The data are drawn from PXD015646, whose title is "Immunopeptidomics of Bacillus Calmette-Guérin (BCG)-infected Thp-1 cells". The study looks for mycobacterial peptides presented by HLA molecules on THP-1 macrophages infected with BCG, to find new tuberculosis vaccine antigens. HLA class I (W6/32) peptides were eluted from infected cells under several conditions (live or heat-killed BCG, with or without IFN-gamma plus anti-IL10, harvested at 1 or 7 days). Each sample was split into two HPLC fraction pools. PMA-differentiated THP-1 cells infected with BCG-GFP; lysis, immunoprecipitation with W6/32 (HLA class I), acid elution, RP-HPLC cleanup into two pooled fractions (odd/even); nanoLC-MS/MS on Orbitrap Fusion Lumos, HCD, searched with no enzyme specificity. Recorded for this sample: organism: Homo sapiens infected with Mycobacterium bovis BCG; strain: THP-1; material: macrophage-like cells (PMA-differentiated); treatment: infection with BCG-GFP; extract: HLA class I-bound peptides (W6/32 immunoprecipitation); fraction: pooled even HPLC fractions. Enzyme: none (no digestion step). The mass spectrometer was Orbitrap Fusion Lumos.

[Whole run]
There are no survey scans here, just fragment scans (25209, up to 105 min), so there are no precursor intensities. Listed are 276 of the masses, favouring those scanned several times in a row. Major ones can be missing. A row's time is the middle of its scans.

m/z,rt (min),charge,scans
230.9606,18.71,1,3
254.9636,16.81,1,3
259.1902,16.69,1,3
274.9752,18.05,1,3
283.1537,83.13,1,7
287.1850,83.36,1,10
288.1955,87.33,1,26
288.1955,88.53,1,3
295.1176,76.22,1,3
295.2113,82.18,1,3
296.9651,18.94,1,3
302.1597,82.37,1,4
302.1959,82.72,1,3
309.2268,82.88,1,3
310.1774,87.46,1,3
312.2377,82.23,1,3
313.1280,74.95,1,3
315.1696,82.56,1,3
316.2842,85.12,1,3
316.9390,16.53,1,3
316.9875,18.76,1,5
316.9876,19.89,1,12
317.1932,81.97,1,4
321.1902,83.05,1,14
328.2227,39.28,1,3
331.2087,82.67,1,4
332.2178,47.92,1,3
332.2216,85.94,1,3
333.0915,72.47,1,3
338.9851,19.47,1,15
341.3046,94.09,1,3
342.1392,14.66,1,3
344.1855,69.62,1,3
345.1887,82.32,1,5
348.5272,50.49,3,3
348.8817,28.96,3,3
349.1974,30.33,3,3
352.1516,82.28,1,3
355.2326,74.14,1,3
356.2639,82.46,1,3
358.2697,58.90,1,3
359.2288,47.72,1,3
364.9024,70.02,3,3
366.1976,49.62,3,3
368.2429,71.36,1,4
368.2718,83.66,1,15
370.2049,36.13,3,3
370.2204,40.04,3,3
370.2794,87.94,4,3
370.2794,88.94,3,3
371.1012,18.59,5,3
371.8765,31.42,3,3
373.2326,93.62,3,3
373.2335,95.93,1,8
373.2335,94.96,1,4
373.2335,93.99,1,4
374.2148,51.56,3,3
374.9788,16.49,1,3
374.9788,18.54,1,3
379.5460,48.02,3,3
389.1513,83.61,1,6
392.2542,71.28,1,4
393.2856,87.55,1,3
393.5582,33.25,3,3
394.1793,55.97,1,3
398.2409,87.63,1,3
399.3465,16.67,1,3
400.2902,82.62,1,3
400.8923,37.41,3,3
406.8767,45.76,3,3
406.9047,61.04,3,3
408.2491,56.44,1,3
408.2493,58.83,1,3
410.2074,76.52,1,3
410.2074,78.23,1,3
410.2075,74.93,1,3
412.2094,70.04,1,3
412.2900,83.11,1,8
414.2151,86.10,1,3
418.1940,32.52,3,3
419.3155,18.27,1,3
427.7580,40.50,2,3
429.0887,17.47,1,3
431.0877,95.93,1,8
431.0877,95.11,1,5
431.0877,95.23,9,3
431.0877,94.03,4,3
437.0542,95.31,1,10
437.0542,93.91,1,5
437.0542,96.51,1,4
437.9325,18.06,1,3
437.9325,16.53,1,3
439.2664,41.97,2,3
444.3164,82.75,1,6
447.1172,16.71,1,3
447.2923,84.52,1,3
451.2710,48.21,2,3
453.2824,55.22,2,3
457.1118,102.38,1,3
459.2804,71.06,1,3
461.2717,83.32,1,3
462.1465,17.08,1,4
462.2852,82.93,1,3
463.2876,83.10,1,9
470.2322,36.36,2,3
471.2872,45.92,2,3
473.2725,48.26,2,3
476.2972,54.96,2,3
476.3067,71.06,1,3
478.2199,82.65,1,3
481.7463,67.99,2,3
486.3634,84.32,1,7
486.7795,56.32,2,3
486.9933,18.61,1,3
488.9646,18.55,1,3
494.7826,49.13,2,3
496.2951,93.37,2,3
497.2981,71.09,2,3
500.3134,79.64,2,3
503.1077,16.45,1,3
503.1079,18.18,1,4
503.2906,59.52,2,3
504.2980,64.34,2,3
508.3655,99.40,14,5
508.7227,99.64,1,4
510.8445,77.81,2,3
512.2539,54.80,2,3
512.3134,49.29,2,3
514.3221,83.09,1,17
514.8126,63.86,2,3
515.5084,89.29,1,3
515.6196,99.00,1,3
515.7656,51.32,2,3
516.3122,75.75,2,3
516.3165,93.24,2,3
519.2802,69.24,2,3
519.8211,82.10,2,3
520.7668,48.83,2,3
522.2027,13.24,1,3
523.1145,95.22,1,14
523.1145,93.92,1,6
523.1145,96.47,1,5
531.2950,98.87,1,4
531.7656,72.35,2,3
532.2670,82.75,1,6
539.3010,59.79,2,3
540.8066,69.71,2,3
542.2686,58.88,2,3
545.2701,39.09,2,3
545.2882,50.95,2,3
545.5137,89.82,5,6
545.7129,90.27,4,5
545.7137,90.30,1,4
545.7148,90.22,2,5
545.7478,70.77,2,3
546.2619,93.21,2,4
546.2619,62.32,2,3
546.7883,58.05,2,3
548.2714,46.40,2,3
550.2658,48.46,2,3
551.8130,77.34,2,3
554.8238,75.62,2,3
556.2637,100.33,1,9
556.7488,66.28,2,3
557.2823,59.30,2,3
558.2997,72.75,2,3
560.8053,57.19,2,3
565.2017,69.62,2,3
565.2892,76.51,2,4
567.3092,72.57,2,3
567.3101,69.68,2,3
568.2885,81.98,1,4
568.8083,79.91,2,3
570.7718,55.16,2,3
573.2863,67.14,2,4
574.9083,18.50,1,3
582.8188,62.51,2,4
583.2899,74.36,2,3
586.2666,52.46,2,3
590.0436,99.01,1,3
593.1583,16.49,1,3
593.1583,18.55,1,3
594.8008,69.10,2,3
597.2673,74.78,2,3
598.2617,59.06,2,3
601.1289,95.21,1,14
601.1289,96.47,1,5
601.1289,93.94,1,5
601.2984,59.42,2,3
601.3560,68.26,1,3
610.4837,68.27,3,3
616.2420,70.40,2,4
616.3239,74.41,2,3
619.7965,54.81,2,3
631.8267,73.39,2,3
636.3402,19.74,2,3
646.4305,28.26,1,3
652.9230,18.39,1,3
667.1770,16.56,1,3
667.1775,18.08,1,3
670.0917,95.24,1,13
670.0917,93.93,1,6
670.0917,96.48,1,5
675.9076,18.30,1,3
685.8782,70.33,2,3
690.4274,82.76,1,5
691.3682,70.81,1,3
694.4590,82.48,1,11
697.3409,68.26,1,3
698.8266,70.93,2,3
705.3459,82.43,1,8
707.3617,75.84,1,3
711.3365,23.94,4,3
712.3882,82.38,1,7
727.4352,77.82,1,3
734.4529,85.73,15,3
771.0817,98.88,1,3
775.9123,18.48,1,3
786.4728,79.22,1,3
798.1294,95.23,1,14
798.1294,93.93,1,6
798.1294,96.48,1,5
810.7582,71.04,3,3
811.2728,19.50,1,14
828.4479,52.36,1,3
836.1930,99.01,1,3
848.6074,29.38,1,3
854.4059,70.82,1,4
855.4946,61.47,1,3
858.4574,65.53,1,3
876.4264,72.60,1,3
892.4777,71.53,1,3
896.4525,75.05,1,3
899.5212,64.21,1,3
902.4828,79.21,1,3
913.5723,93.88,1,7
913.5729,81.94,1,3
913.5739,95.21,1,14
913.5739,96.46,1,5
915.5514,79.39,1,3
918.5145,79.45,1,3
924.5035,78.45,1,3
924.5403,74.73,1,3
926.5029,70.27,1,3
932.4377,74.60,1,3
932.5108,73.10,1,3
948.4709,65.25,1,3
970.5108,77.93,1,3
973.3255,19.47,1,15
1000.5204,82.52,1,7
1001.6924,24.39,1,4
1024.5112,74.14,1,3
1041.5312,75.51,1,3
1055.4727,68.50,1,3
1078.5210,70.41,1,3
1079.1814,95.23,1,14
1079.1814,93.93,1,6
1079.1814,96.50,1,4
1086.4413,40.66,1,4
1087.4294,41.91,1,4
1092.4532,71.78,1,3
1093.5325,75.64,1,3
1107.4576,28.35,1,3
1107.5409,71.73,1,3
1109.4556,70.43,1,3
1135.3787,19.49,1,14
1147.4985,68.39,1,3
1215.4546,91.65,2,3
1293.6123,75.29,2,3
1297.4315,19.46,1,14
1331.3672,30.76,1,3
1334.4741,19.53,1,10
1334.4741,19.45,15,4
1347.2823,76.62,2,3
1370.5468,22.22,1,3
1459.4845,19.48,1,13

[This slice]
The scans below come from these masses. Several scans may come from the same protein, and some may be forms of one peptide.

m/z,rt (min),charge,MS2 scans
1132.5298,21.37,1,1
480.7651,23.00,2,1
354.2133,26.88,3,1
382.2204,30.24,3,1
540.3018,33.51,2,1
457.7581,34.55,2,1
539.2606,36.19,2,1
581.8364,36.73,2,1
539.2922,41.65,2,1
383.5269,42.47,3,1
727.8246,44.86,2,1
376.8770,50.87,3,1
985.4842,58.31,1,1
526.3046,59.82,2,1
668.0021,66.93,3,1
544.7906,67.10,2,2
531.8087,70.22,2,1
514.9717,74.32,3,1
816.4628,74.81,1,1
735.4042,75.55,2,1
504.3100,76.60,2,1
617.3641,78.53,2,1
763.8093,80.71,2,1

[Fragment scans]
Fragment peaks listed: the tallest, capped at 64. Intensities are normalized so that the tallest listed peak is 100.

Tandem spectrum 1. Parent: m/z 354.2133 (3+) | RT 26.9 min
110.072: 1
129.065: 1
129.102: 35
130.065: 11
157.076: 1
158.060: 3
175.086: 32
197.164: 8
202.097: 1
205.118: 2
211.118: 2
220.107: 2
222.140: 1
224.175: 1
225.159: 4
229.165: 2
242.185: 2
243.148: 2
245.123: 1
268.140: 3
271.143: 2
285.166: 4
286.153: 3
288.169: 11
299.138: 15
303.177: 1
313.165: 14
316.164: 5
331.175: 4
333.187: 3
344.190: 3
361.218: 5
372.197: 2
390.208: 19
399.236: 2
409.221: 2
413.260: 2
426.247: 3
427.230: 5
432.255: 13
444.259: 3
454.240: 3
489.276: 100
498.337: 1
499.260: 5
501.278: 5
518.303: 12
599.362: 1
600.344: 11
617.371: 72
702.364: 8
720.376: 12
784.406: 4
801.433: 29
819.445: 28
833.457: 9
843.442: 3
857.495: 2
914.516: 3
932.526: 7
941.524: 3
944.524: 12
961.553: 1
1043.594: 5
Proposed peptide: no confident match

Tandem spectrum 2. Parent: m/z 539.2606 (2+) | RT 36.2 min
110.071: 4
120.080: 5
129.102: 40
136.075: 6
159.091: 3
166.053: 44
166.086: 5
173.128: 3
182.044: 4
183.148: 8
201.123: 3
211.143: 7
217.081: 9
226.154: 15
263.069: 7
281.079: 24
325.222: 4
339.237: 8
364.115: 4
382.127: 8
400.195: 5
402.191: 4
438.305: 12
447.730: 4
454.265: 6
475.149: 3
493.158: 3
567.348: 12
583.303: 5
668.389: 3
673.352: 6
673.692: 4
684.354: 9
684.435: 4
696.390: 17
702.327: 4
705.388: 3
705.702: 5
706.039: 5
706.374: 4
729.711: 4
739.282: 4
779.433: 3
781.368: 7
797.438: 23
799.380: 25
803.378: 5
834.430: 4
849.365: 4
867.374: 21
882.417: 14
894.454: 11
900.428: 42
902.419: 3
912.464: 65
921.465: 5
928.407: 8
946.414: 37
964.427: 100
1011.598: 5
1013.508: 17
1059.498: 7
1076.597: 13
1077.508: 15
Proposed peptide: LPKVEETDM(+15.99)
Confidence: confident, 99%
Source protein: Elongin-A (ELOA, Q14241, Homo sapiens)
Fragment assignments: 166.053 -> y1+; 183.148 -> a2+; 211.143 -> b2+; 217.081 -> y2-CH4SO+; 226.154 -> int PK; 263.069 -> y2-H2O+; 281.079 -> y2+; 325.222 -> int PKV; 339.237 -> b3+; 364.115 -> y3-H2O+; 382.127 -> y3+; 438.305 -> b4+; 447.730 -> b8-H2O++; 454.265 -> int PKVE; 493.158 -> y4-H2O+; 567.348 -> b5+; 583.303 -> int PKVEE; 684.354 -> int PKVEET; 696.390 -> b6+; 739.282 -> y6+; 779.433 -> b7-H2O+; 797.438 -> b7+; 803.378 -> y7-CH4SO+; 849.365 -> y7-H2O+; 867.374 -> y7+; 894.454 -> b8-H2O+; 900.428 -> y8-CH4SO+; 912.464 -> b8+; 946.414 -> y8-H2O+; 964.427 -> y8+; 1077.508 -> p+

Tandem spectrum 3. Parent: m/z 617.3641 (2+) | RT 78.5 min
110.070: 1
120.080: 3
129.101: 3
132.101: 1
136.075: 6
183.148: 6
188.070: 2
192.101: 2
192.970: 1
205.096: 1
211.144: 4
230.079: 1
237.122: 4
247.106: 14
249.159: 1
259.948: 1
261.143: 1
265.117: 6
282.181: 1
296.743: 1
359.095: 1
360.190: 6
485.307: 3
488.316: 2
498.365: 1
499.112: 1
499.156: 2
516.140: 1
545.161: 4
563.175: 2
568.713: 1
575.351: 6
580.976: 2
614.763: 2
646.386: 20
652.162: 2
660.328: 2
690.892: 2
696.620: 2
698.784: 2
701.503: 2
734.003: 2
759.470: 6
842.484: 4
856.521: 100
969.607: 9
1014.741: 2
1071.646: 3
Proposed peptide: YTLPIASSIRL
Confidence: confident, 99%
Source protein: Tuberin (TSC2, P49815, Homo sapiens)
Fragment assignments: 132.101 -> y1+; 136.075 -> imm(Y); 183.148 -> int LP-CO; 211.144 -> int LP; 237.122 -> a2+; 247.106 -> b2-H2O+; 265.117 -> b2+; 282.181 -> int PIA; 360.190 -> b3-H2O+; 485.307 -> y9++; 488.316 -> y4+; 575.351 -> y5+; 646.386 -> y6+; 759.470 -> y7+; 856.521 -> y8+; 969.607 -> y9+

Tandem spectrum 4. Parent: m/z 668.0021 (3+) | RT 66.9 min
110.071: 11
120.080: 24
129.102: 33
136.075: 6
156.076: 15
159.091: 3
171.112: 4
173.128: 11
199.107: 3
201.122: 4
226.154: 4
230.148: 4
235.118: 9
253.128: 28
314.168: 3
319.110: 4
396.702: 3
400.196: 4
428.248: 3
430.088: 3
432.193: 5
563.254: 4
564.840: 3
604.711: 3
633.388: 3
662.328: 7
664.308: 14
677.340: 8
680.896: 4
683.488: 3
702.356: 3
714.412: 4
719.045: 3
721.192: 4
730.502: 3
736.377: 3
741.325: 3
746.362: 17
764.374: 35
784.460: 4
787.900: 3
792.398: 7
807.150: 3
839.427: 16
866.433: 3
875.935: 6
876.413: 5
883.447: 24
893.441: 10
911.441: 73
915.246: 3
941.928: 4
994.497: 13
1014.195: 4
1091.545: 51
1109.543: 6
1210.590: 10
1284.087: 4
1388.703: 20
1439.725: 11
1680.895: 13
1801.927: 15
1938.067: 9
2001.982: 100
Proposed peptide: ERMFLSFPTTKTYFPH
Confidence: confident, 99%
Source protein: Hemoglobin subunit alpha (HBA, P01966, Bos taurus) (or a close relative), a common contaminant
Fragment assignments: 110.071 -> imm(H); 120.080 -> imm(F); 136.075 -> imm(Y); 156.076 -> y1+; 171.112 -> int PT-CO; 173.128 -> int LS-CO; 199.107 -> int PT; 201.122 -> int LS; 230.148 -> int TK; 235.118 -> y2-H2O+; 253.128 -> y2+; 396.702 -> y6++; 400.196 -> y3+; 428.248 -> int PTTK; 563.254 -> y4+; 662.328 -> p-NH3+++; 664.308 -> y5+; 677.340 -> b5+; 736.377 -> a6+; 746.362 -> b6-H2O+; 764.374 -> b6+; 792.398 -> y6+; 866.433 -> b14-H2O++; 876.413 -> y7-NH3+; 883.447 -> a7+; 893.441 -> y7+; 911.441 -> b7+; 994.497 -> y8+; 1091.545 -> y9+; 1109.543 -> b9+; 1210.590 -> b10+; 1439.725 -> b12+; 2001.982 -> p+

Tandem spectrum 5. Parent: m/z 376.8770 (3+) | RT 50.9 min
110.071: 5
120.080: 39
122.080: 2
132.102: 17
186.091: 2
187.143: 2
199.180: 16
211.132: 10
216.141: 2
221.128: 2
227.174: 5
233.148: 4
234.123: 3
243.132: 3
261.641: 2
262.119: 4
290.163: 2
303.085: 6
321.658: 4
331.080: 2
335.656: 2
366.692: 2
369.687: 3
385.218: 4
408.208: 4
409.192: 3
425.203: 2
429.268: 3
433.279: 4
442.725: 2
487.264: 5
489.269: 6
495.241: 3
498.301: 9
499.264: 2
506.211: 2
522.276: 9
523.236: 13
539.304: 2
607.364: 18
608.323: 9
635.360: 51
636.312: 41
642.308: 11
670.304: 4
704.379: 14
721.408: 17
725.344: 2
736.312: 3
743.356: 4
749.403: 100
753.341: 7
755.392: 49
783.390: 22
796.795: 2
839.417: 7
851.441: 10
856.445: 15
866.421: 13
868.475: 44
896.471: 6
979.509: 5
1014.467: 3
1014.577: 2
Proposed peptide: LLDRHNFTI
Confidence: confident, 99%
Source protein: Calcium-binding protein 39 (CAB39, Q9Y376, Homo sapiens)
Fragment assignments: 110.071 -> imm(H); 120.080 -> imm(F); 132.102 -> y1+; 199.180 -> a2+; 227.174 -> b2+; 233.148 -> y2+; 366.692 -> b6-NH3++; 385.218 -> int LDR; 408.208 -> int RHN; 409.192 -> int DRH; 442.725 -> y7-H2O++; 498.301 -> b4+; 499.264 -> b8++; 522.276 -> int LDRH; 523.236 -> int DRHN; 607.364 -> a5+; 635.360 -> b5+; 721.408 -> a6+; 749.403 -> b6+; 868.475 -> a7+; 896.471 -> b7+; 979.509 -> b8-H2O+

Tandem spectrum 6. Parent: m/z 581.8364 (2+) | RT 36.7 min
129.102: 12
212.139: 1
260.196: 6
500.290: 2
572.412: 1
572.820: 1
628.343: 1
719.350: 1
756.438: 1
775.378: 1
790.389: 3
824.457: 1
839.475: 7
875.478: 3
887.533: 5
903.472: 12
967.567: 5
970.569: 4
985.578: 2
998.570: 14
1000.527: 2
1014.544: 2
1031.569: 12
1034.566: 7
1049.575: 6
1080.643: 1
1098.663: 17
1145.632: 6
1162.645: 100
Proposed peptide: KM(+15.99)WEKAIKL
Confidence: confident, 99%
Source protein: Dedicator of cytokinesis protein 5 (DOCK5, Q9H7D0, Homo sapiens)
Fragment assignments: 212.139 -> b2-CH4SO+; 260.196 -> y2+; 572.412 -> y5+; 719.350 -> b5+; 790.389 -> b6+; 839.475 -> b7-CH4SO+; 875.478 -> a7+; 887.533 -> y7+; 903.472 -> b7+; 967.567 -> b8-CH4SO+; 970.569 -> y8-CH4SO+; 1014.544 -> b8-NH3+; 1031.569 -> b8+; 1034.566 -> y8+

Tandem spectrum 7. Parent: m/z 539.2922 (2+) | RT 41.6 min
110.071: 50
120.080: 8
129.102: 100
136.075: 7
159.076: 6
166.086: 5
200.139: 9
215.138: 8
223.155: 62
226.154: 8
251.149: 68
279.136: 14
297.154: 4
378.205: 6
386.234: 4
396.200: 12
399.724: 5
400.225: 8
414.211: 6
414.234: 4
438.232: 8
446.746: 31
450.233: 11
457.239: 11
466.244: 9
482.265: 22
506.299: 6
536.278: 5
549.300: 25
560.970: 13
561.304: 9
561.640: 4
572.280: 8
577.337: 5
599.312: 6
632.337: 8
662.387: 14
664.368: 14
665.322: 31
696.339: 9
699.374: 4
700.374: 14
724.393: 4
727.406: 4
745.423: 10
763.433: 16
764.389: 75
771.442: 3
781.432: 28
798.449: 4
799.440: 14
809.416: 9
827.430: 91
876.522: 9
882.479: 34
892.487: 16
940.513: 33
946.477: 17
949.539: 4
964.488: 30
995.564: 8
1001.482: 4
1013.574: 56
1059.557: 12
Proposed peptide: HLYSAKVM(+15.99)L
Confidence: confident, 99%
Source protein: Cell division cycle and apoptosis regulator protein 1 (CCAR1, Q8IX12, Homo sapiens)
Fragment assignments: 110.071 -> imm(H); 136.075 -> imm(Y); 159.076 -> int SA; 200.139 -> int AK; 215.138 -> y2-CH4SO+; 223.155 -> a2+; 251.149 -> b2+; 279.136 -> y2+; 378.205 -> y3+; 396.200 -> b3-H2O+; 400.225 -> b7++; 414.211 -> b3+; 450.233 -> int YSAK; 506.299 -> y4+; 572.280 -> b5+; 577.337 -> y5+; 664.368 -> y6+; 700.374 -> b6+; 763.433 -> y7-CH4SO+; 781.432 -> b7-H2O+; 799.440 -> b7+; 809.416 -> y7-H2O+; 827.430 -> y7+; 882.479 -> b8-CH4SO+; 940.513 -> y8+; 946.477 -> b8+

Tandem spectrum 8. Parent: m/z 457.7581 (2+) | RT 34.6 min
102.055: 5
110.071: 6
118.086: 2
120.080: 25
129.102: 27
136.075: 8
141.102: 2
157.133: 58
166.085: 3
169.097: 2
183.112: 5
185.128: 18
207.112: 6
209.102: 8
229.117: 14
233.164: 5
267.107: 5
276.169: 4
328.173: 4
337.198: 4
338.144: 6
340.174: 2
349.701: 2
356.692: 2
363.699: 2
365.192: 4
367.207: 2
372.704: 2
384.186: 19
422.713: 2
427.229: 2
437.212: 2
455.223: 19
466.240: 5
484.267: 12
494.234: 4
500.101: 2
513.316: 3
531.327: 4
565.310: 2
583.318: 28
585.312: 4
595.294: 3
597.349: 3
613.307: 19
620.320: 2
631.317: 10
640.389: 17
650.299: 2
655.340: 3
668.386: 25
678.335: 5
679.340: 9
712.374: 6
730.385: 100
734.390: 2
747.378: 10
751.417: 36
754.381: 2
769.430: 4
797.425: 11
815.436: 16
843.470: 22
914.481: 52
Proposed peptide: ALFKAHEV
Confidence: confident, 99%
Source protein: Dedicator of cytokinesis protein 5 (DOCK5, Q9H7D0, Homo sapiens)
Fragment assignments: 102.055 -> imm(E); 110.071 -> imm(H); 118.086 -> y1+; 120.080 -> imm(F); 157.133 -> a2+; 185.128 -> b2+; 209.102 -> int AH; 229.117 -> y2-H2O+; 267.107 -> int HE; 276.169 -> int FK; 337.198 -> int KAH; 338.144 -> int AHE; 356.692 -> y6-H2O++; 384.186 -> y3+; 437.212 -> y4-H2O+; 455.223 -> y4+; 466.240 -> int KAHE; 484.267 -> int FKAH; 513.316 -> b5-H2O+; 531.327 -> b5+; 565.310 -> y5-H2O+; 583.318 -> y5+; 640.389 -> a6+; 668.386 -> b6+; 712.374 -> y6-H2O+; 730.385 -> y6+; 769.430 -> a7+; 797.425 -> b7+; 843.470 -> y7+

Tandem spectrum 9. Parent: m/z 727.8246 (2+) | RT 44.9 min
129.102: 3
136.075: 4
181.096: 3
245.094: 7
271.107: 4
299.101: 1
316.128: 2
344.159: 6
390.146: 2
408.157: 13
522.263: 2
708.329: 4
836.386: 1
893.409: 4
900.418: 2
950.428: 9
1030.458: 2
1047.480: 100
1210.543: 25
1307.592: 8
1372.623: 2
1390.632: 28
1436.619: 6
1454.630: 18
Proposed peptide: M(+15.99)PYPGGQGEAERF
Confidence: confident, 99%
Source protein: B-cell CLL/lymphoma 9-like protein (BCL9L, Q86UU0, Homo sapiens)
Fragment assignments: 136.075 -> imm(Y); 181.096 -> b2-CH4SO+; 245.094 -> b2+; 344.159 -> b3-CH4SO+; 390.146 -> b3-H2O+; 408.157 -> b3+; 522.263 -> y4+; 708.329 -> y6+; 836.386 -> y7+; 893.409 -> y8+; 950.428 -> y9+; 1030.458 -> y10-NH3+; 1047.480 -> y10+; 1210.543 -> y11+; 1307.592 -> y12+; 1454.630 -> p+

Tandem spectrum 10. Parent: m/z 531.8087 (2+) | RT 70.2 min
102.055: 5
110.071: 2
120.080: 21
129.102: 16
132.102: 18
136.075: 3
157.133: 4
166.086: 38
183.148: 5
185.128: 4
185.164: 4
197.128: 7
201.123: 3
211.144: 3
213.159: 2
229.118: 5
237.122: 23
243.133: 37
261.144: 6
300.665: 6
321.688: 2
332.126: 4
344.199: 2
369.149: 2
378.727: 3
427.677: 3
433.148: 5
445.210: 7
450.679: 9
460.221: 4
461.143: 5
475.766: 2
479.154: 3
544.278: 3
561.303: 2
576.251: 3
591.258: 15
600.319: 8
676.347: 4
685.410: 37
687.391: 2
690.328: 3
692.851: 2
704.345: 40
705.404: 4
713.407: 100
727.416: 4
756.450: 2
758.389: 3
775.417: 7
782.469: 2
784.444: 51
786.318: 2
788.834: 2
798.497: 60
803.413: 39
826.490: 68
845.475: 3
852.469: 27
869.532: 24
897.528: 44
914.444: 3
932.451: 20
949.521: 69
Proposed peptide: no reliable match

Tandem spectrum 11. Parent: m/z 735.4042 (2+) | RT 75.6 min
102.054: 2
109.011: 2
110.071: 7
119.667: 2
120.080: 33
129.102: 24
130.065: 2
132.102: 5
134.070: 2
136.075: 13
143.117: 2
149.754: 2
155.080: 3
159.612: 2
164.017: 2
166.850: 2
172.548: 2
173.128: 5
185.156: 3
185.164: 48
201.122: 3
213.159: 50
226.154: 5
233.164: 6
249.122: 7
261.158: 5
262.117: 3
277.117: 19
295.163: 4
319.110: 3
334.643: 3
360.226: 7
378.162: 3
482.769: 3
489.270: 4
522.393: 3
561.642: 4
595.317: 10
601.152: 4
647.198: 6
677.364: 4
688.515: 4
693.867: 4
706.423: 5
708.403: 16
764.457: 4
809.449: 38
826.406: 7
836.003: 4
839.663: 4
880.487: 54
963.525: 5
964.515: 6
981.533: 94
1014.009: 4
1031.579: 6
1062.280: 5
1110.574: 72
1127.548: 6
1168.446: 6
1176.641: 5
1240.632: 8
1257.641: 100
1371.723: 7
Proposed peptide: VLFETATLRSGYL
Confidence: confident, 99%
Source protein: Endoplasmin (HSP90B1, P14625, Homo sapiens)
Fragment assignments: 102.054 -> imm(E); 120.080 -> imm(F); 132.102 -> y1+; 136.075 -> imm(Y); 185.164 -> a2+; 213.159 -> b2+; 233.164 -> int LF-CO; 249.122 -> int FE-CO; 261.158 -> int LF; 277.117 -> int FE; 295.163 -> y2+; 360.226 -> b3+; 378.162 -> int FET; 489.270 -> b4+; 595.317 -> y5+; 708.403 -> y6+; 809.449 -> y7+; 880.487 -> y8+; 963.525 -> y9-H2O+; 964.515 -> y9-NH3+; 981.533 -> y9+; 1031.579 -> b9+; 1110.574 -> y10+; 1257.641 -> y11+

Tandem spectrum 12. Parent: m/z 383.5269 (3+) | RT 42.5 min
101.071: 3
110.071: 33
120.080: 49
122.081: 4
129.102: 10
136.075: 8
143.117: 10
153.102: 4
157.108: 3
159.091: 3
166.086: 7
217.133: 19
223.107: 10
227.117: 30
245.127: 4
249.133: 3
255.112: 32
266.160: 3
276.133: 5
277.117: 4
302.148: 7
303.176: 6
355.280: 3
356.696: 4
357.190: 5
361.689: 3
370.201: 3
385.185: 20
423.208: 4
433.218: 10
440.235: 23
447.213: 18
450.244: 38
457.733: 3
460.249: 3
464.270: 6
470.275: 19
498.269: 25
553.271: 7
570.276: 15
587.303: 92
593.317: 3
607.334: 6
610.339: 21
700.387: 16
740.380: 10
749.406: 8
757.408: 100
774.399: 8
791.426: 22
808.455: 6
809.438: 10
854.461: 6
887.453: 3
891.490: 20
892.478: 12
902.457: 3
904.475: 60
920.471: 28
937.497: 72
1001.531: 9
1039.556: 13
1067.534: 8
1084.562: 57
Proposed peptide: M(+15.99)PFGLHRQF
Confidence: confident, 99%
Source protein: DNA-directed RNA polymerase I subunit RPA1 (POLR1A, O95602, Homo sapiens)
Fragment assignments: 101.071 -> imm(Q); 110.071 -> imm(H); 120.080 -> imm(F); 166.086 -> y1+; 217.133 -> int PF-CO; 245.127 -> int PF; 276.133 -> y2-H2O+; 277.117 -> y2-NH3+; 302.148 -> int PFG; 385.185 -> b4-CH4SO+; 433.218 -> y3-NH3+; 450.244 -> y3+; 464.270 -> int GLHR; 498.269 -> b5-CH4SO+; 570.276 -> y4-NH3+; 587.303 -> y4+; 700.387 -> y5+; 740.380 -> y6-NH3+; 757.408 -> y6+; 791.426 -> b7-CH4SO+; 887.453 -> y7-NH3+; 904.475 -> y7+; 1001.531 -> y8+

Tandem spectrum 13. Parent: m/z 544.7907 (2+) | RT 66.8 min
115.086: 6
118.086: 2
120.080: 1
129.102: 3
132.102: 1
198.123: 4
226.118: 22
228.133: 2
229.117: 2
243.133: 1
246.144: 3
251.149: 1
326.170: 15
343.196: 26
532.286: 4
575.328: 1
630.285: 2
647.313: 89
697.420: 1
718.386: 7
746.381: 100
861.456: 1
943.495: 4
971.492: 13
Proposed peptide: RLFDDVPQV
Confidence: confident, 99%
Source protein: Dynein axonemal assembly factor 5 (DNAAF5, Q86Y56, Homo sapiens)
Fragment assignments: 118.086 -> y1+; 120.080 -> imm(F); 198.123 -> int PQ-CO; 226.118 -> int PQ; 228.133 -> y2-H2O+; 229.117 -> y2-NH3+; 246.144 -> y2+; 326.170 -> y3-NH3+; 343.196 -> y3+; 532.286 -> b4+; 630.285 -> b5-NH3+; 647.313 -> b5+; 718.386 -> a6+; 746.381 -> b6+; 943.495 -> a8+; 971.492 -> b8+

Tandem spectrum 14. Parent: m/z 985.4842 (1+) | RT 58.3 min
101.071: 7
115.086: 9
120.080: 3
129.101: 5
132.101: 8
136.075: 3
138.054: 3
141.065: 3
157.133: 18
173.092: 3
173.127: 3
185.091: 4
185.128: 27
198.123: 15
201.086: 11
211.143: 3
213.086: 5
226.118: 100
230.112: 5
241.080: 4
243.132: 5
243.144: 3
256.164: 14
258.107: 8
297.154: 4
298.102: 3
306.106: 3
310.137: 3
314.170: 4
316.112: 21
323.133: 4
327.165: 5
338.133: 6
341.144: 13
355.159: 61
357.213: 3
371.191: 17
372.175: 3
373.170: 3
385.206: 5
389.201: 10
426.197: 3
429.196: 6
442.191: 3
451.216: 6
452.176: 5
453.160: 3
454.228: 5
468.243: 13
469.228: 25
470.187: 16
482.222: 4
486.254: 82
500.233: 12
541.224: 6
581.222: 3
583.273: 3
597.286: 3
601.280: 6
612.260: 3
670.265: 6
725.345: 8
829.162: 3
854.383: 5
Proposed peptide: ALAEDPQEL
Confidence: confident, 99%
Source protein: Cell division cycle and apoptosis regulator protein 1 (CCAR1, Q8IX12, Homo sapiens)
Fragment assignments: 101.071 -> imm(Q); 132.101 -> y1+; 157.133 -> a2+; 185.128 -> b2+; 243.132 -> y2-H2O+; 256.164 -> b3+; 298.102 -> int AED-H2O; 314.170 -> int LAE; 316.112 -> int AED; 341.144 -> int DPQ; 355.159 -> int PQE; 357.213 -> a4+; 371.191 -> y3-H2O+; 385.206 -> b4+; 389.201 -> y3+; 429.196 -> int LAED; 468.243 -> y4-H2O+; 469.228 -> y4-NH3+; 470.187 -> int EDPQ; 482.222 -> b5-H2O+; 486.254 -> y4+; 500.233 -> b5+; 583.273 -> y5-H2O+; 597.286 -> b6+; 601.280 -> y5+; 725.345 -> b7+; 854.383 -> b8+

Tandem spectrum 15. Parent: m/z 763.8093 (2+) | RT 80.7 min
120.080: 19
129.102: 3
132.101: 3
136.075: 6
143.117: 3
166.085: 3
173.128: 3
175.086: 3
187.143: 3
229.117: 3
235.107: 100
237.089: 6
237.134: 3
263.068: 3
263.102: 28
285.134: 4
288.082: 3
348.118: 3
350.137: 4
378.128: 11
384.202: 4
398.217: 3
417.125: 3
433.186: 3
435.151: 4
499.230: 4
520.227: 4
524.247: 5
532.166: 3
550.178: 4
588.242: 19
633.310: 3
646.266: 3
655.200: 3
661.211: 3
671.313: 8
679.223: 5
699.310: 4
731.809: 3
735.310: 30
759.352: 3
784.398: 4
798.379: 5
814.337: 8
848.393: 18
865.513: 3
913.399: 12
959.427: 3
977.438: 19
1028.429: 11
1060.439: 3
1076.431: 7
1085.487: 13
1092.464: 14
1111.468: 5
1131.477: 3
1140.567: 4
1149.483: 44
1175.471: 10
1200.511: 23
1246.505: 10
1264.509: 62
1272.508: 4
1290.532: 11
Proposed peptide: DFDGDEIFHVDM(+15.99)A
Confidence: confident, 99%
Source protein: HLA class II histocompatibility antigen, DR alpha chain (HLA-DRA, P01903, Homo sapiens)
Fragment assignments: 120.080 -> imm(F); 235.107 -> a2+; 237.089 -> y2+; 237.134 -> int HV; 263.068 -> int DM(+15.99); 263.102 -> b2+; 285.134 -> int FH; 288.082 -> int DGD; 350.137 -> a3+; 378.128 -> b3+; 384.202 -> int FHV; 398.217 -> int IFH; 417.125 -> int DGDE; 435.151 -> b4+; 499.230 -> int FHVD; 524.247 -> y5-CH4SO+; 532.166 -> b5-H2O+; 550.178 -> b5+; 588.242 -> y5+; 661.211 -> b6-H2O+; 671.313 -> y6-CH4SO+; 679.223 -> b6+; 731.809 -> p-CH4SO++; 735.310 -> y6+; 784.398 -> y7-CH4SO+; 848.393 -> y7+; 959.427 -> y8-H2O+; 977.438 -> y8+; 1076.431 -> b9+; 1085.487 -> y10-CH4SO+; 1092.464 -> y9+; 1131.477 -> y10-H2O+; 1149.483 -> y10+; 1200.511 -> y11-CH4SO+; 1246.505 -> y11-H2O+; 1264.509 -> y11+; 1272.508 -> b11-H2O+; 1290.532 -> b11+

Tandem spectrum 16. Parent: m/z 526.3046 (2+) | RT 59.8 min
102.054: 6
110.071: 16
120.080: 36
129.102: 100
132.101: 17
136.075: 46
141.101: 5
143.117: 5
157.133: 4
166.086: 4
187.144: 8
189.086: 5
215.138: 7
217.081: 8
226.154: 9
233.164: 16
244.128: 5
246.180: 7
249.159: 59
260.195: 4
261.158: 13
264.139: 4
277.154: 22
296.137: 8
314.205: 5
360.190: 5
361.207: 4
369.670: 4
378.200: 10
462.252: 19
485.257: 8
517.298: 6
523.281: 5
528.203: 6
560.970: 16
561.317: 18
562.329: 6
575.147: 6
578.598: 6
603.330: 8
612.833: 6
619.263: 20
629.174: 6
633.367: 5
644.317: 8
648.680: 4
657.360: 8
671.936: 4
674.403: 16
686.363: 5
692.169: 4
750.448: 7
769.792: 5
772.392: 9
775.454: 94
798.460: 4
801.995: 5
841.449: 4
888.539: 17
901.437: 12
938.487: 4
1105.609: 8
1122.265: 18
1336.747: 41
Proposed peptide: YLTLVTDKV
Confidence: confident, 99%
Source protein: Autophagy protein 5 (ATG5, Q9H1Y0, Homo sapiens)
Fragment assignments: 136.075 -> imm(Y); 246.180 -> y2+; 249.159 -> a2+; 277.154 -> b2+; 314.205 -> int TLV; 360.190 -> b3-H2O+; 361.207 -> y3+; 378.200 -> b3+; 462.252 -> y4+; 517.298 -> p-H2O++; 561.317 -> y5+; 674.403 -> y6+; 775.454 -> y7+; 888.539 -> y8+

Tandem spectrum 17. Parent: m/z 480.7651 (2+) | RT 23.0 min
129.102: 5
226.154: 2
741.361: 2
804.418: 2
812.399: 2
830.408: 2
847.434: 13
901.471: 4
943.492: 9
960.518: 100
Proposed peptide: RAAERSSAL
Confidence: possible, 60%
Runners-up: something else - possible, 40%
Source protein: Nuclear mitotic apparatus protein 1 (NUMA1, Q14980, Homo sapiens), if the peptide is right
Fragment assignments: 741.361 -> b7-NH3+; 804.418 -> y8+; 812.399 -> b8-NH3+; 960.518 -> p+

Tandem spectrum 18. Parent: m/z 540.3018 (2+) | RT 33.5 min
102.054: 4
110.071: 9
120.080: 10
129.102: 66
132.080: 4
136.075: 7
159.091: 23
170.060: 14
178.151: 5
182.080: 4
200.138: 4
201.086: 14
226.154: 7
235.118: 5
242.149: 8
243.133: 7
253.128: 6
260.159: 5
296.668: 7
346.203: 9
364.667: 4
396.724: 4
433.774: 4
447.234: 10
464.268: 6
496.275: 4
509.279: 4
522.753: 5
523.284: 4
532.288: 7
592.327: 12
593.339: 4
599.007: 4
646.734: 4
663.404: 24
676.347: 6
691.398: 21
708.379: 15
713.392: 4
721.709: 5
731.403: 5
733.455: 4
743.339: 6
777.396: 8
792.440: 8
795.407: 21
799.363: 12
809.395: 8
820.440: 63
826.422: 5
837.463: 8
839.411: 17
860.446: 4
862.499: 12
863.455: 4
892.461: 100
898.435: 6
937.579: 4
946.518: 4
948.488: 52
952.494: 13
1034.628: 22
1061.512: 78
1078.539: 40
Proposed peptide: GLRHQVEQL
Confidence: likely, 80%
Runners-up: something else - unlikely, 20%
Source protein: Nuclear mitotic apparatus protein 1 (NUMA1, Q14980, Homo sapiens), if the peptide is right
Fragment assignments: 102.054 -> imm(E); 110.071 -> imm(H); 242.149 -> y2-H2O+; 243.133 -> y2-NH3+; 260.159 -> y2+; 296.668 -> b5++; 346.203 -> b6++; 464.268 -> b4+; 592.327 -> b5+; 663.404 -> a6+; 691.398 -> b6+; 792.440 -> a7+; 820.440 -> b7+; 892.461 -> y7-NH3+; 948.488 -> b8+

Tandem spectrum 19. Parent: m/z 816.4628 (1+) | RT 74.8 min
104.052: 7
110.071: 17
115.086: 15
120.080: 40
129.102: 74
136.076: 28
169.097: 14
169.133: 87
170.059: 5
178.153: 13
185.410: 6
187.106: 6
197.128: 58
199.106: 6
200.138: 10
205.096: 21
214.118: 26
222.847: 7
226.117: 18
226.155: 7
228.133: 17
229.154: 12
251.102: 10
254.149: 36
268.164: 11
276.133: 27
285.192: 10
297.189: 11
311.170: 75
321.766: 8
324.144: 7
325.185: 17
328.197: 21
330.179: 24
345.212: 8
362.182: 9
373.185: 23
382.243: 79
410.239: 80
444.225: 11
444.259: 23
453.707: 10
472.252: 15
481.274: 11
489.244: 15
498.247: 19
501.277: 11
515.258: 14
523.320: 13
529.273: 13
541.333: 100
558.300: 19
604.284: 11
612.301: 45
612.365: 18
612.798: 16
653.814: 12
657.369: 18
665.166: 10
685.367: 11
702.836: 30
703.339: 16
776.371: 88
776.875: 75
Proposed peptide: FGAPVGGVL
Confidence: confident, 99%
Source protein: H(+)/Cl(-) exchange transporter 7 (CLCN7, P51798, Homo sapiens)
Fragment assignments: 120.080 -> imm(F); 205.096 -> b2+; 276.133 -> b3+; 345.212 -> y4+; 373.185 -> b4+; 444.259 -> a5+; 472.252 -> b5+; 501.277 -> a6+; 529.273 -> b6+; 541.333 -> y6+; 612.365 -> y7+; 657.369 -> a8+; 685.367 -> b8+

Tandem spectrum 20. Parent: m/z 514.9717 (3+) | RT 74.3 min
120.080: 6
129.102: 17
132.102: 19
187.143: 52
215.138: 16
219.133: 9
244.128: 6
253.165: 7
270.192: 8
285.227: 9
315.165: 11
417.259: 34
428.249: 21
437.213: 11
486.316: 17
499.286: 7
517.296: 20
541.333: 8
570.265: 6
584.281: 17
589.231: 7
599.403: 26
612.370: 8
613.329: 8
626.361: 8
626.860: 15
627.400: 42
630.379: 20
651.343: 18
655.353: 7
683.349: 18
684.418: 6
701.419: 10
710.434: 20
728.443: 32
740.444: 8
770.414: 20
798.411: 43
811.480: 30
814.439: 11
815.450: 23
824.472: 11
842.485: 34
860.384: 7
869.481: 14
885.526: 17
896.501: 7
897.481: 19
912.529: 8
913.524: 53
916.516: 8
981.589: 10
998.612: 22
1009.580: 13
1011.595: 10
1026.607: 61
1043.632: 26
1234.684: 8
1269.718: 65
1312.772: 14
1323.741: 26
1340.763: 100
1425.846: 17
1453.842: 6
Proposed peptide: LRFPLTNAIKDALA
Confidence: confident, 99%
Source protein: Chitinase-3-like protein 1 (CHI3L1, P36222, Homo sapiens)
Fragment assignments: 120.080 -> imm(F); 187.143 -> int LT-CO; 215.138 -> int LT; 244.128 -> int KD; 253.165 -> b2-NH3+; 270.192 -> b2+; 315.165 -> int KDA; 417.259 -> b3+; 428.249 -> int AIKD; 499.286 -> y5-H2O+; 517.296 -> y5+; 599.403 -> a5+; 612.370 -> y6-H2O+; 626.361 -> b11-H2O++; 626.860 -> b11-NH3++; 627.400 -> b5+; 630.379 -> y6+; 701.419 -> y7+; 710.434 -> b6-H2O+; 728.443 -> b6+; 815.450 -> y8+; 824.472 -> b7-H2O+; 842.485 -> b7+; 885.526 -> a8+; 896.501 -> b8-NH3+; 913.524 -> b8+; 916.516 -> y9+; 998.612 -> a9+; 1009.580 -> b9-NH3+; 1026.607 -> b9+; 1269.718 -> b11+; 1312.772 -> a12+; 1323.741 -> b12-NH3+; 1340.763 -> b12+; 1425.846 -> a13+; 1453.842 -> b13+

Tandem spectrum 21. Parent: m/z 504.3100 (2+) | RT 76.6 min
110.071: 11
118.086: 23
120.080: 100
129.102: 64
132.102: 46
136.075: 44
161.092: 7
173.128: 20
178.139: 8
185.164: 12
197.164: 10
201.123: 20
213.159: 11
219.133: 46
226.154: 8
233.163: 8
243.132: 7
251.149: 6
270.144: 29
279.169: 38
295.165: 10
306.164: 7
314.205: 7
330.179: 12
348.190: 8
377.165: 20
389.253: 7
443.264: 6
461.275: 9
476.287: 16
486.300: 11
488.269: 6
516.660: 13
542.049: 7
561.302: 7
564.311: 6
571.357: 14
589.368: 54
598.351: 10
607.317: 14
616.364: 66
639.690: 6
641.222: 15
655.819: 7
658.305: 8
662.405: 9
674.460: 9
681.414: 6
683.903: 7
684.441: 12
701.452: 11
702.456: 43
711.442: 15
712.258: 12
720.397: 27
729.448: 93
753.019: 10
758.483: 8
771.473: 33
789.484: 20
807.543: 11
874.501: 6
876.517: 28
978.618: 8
Proposed peptide: KLFSILSTV
Confidence: confident, 98%
Source protein: Dynein axonemal assembly factor 5 (DNAAF5, Q86Y56, Homo sapiens)
Fragment assignments: 118.086 -> y1+; 120.080 -> imm(F); 201.123 -> y2-H2O+; 219.133 -> y2+; 306.164 -> y3+; 314.205 -> int SIL; 330.179 -> int LFS-H2O; 348.190 -> int LFS; 389.253 -> b3+; 461.275 -> int LFSI; 476.287 -> b4+; 571.357 -> b5-H2O+; 589.368 -> b5+; 674.460 -> a6+; 684.441 -> b6-H2O+; 702.456 -> b6+; 771.473 -> b7-H2O+; 789.484 -> b7+

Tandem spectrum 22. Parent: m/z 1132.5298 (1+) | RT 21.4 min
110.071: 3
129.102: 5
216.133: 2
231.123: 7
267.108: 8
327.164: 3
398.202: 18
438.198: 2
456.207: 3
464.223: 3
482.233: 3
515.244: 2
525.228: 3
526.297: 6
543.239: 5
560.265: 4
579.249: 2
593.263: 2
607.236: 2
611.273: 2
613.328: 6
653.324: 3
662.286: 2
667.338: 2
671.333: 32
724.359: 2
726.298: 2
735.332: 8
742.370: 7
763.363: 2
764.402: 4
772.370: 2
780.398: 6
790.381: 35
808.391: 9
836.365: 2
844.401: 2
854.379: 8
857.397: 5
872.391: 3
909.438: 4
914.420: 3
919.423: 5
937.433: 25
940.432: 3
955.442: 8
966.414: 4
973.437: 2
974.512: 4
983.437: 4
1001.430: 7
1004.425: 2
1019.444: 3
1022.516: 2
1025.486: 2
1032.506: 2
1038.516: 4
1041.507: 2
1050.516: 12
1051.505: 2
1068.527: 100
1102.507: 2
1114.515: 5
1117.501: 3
Proposed peptide: KM(+15.99)DESKHEI
Confidence: confident, 99%
Source protein: Talin-1 (TLN1, Q9Y490, Homo sapiens)
Fragment assignments: 110.071 -> imm(H); 327.164 -> b3-CH4SO+; 398.202 -> y3+; 456.207 -> b4-CH4SO+; 526.297 -> y4+; 543.239 -> b5-CH4SO+; 607.236 -> b5+; 613.328 -> y5+; 671.333 -> b6-CH4SO+; 724.359 -> y6-H2O+; 735.332 -> b6+; 742.370 -> y6+; 808.391 -> b7-CH4SO+; 844.401 -> a7+; 854.379 -> b7-H2O+; 857.397 -> y7+; 872.391 -> b7+; 937.433 -> b8-CH4SO+; 940.432 -> y8-CH4SO+; 973.437 -> a8+; 1001.430 -> b8+; 1004.425 -> y8+; 1068.527 -> p-CH4SO+; 1114.515 -> p-H2O+

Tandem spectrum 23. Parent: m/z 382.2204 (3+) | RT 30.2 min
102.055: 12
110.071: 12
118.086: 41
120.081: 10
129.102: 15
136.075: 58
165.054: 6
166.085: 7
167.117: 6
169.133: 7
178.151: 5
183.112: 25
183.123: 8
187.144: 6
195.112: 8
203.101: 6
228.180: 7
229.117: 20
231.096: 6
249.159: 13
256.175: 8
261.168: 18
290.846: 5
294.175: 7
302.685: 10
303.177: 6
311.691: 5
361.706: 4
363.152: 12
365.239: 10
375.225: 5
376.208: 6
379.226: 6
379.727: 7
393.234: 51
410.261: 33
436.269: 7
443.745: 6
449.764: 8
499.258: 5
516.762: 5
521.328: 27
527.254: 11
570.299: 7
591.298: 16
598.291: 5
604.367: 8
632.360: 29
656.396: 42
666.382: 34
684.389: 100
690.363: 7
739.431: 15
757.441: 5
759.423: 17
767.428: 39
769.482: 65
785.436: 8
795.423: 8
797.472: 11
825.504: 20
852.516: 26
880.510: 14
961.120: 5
Proposed peptide: RVHKYITEV
Confidence: confident, 99%
Source protein: Centrosomal protein of 135 kDa (CEP135, Q66GS9, Homo sapiens)
Fragment assignments: 102.055 -> imm(E); 110.071 -> imm(H); 118.086 -> y1+; 120.081 -> b2-NH3++; 136.075 -> imm(Y); 203.101 -> int TE-CO; 228.180 -> a2+; 229.117 -> y2-H2O+; 231.096 -> int TE; 256.175 -> b2+; 261.168 -> b4++; 365.239 -> a3+; 375.225 -> b3-H2O+; 376.208 -> b3-NH3+; 393.234 -> b3+; 449.764 -> b7++; 521.328 -> b4+; 656.396 -> a5+; 666.382 -> b5-H2O+; 684.389 -> b5+; 769.482 -> a6+; 797.472 -> b6+; 880.510 -> b7-H2O+

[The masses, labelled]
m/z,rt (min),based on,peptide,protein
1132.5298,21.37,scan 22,KM(+15.99)DESKHEI,TLN1
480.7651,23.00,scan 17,RAAERSSAL (uncertain),"NUMA1, if the peptide is right"
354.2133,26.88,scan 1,not assigned,-
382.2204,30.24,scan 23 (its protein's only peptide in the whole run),RVHKYITEV,CEP135 (rests on one peptide)
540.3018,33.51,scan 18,GLRHQVEQL (uncertain),"NUMA1, if the peptide is right"
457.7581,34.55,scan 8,ALFKAHEV,DOCK5
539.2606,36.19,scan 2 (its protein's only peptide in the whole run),LPKVEETDM(+15.99),ELOA (rests on one peptide)
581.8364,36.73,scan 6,KM(+15.99)WEKAIKL,DOCK5
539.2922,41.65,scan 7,HLYSAKVM(+15.99)L,CCAR1
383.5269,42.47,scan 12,M(+15.99)PFGLHRQF,POLR1A
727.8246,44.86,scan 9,M(+15.99)PYPGGQGEAERF,BCL9L
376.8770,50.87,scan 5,LLDRHNFTI,CAB39
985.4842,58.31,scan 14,ALAEDPQEL,CCAR1
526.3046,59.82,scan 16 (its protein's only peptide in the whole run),YLTLVTDKV,ATG5 (rests on one peptide)
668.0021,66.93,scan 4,ERMFLSFPTTKTYFPH,"HBA of Bos taurus (or a close relative), a contaminant"
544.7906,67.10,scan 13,RLFDDVPQV,DNAAF5
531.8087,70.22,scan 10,not assigned,-
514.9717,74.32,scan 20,LRFPLTNAIKDALA,CHI3L1
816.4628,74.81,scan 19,FGAPVGGVL,CLCN7
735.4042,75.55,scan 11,VLFETATLRSGYL,HSP90B1
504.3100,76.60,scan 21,KLFSILSTV,DNAAF5
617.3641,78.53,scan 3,YTLPIASSIRL,TSC2
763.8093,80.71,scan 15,DFDGDEIFHVDM(+15.99)A,HLA-DRA

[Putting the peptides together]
- Scans 6 and 8: 2 peptides of Dedicator of cytokinesis protein 5 (DOCK5, Q9H7D0, Homo sapiens). These scans cover residues 182-189 and 1312-1320 of its 1870 residues.
- Scans 7 and 14: 2 peptides of Cell division cycle and apoptosis regulator protein 1 (CCAR1, Q8IX12, Homo sapiens). These scans cover residues 443-451 and 466-474 of its 1150 residues.
- Scans 13 and 21: 2 peptides of Dynein axonemal assembly factor 5 (DNAAF5, Q86Y56, Homo sapiens). These scans cover residues 253-261 and 624-632 of its 855 residues.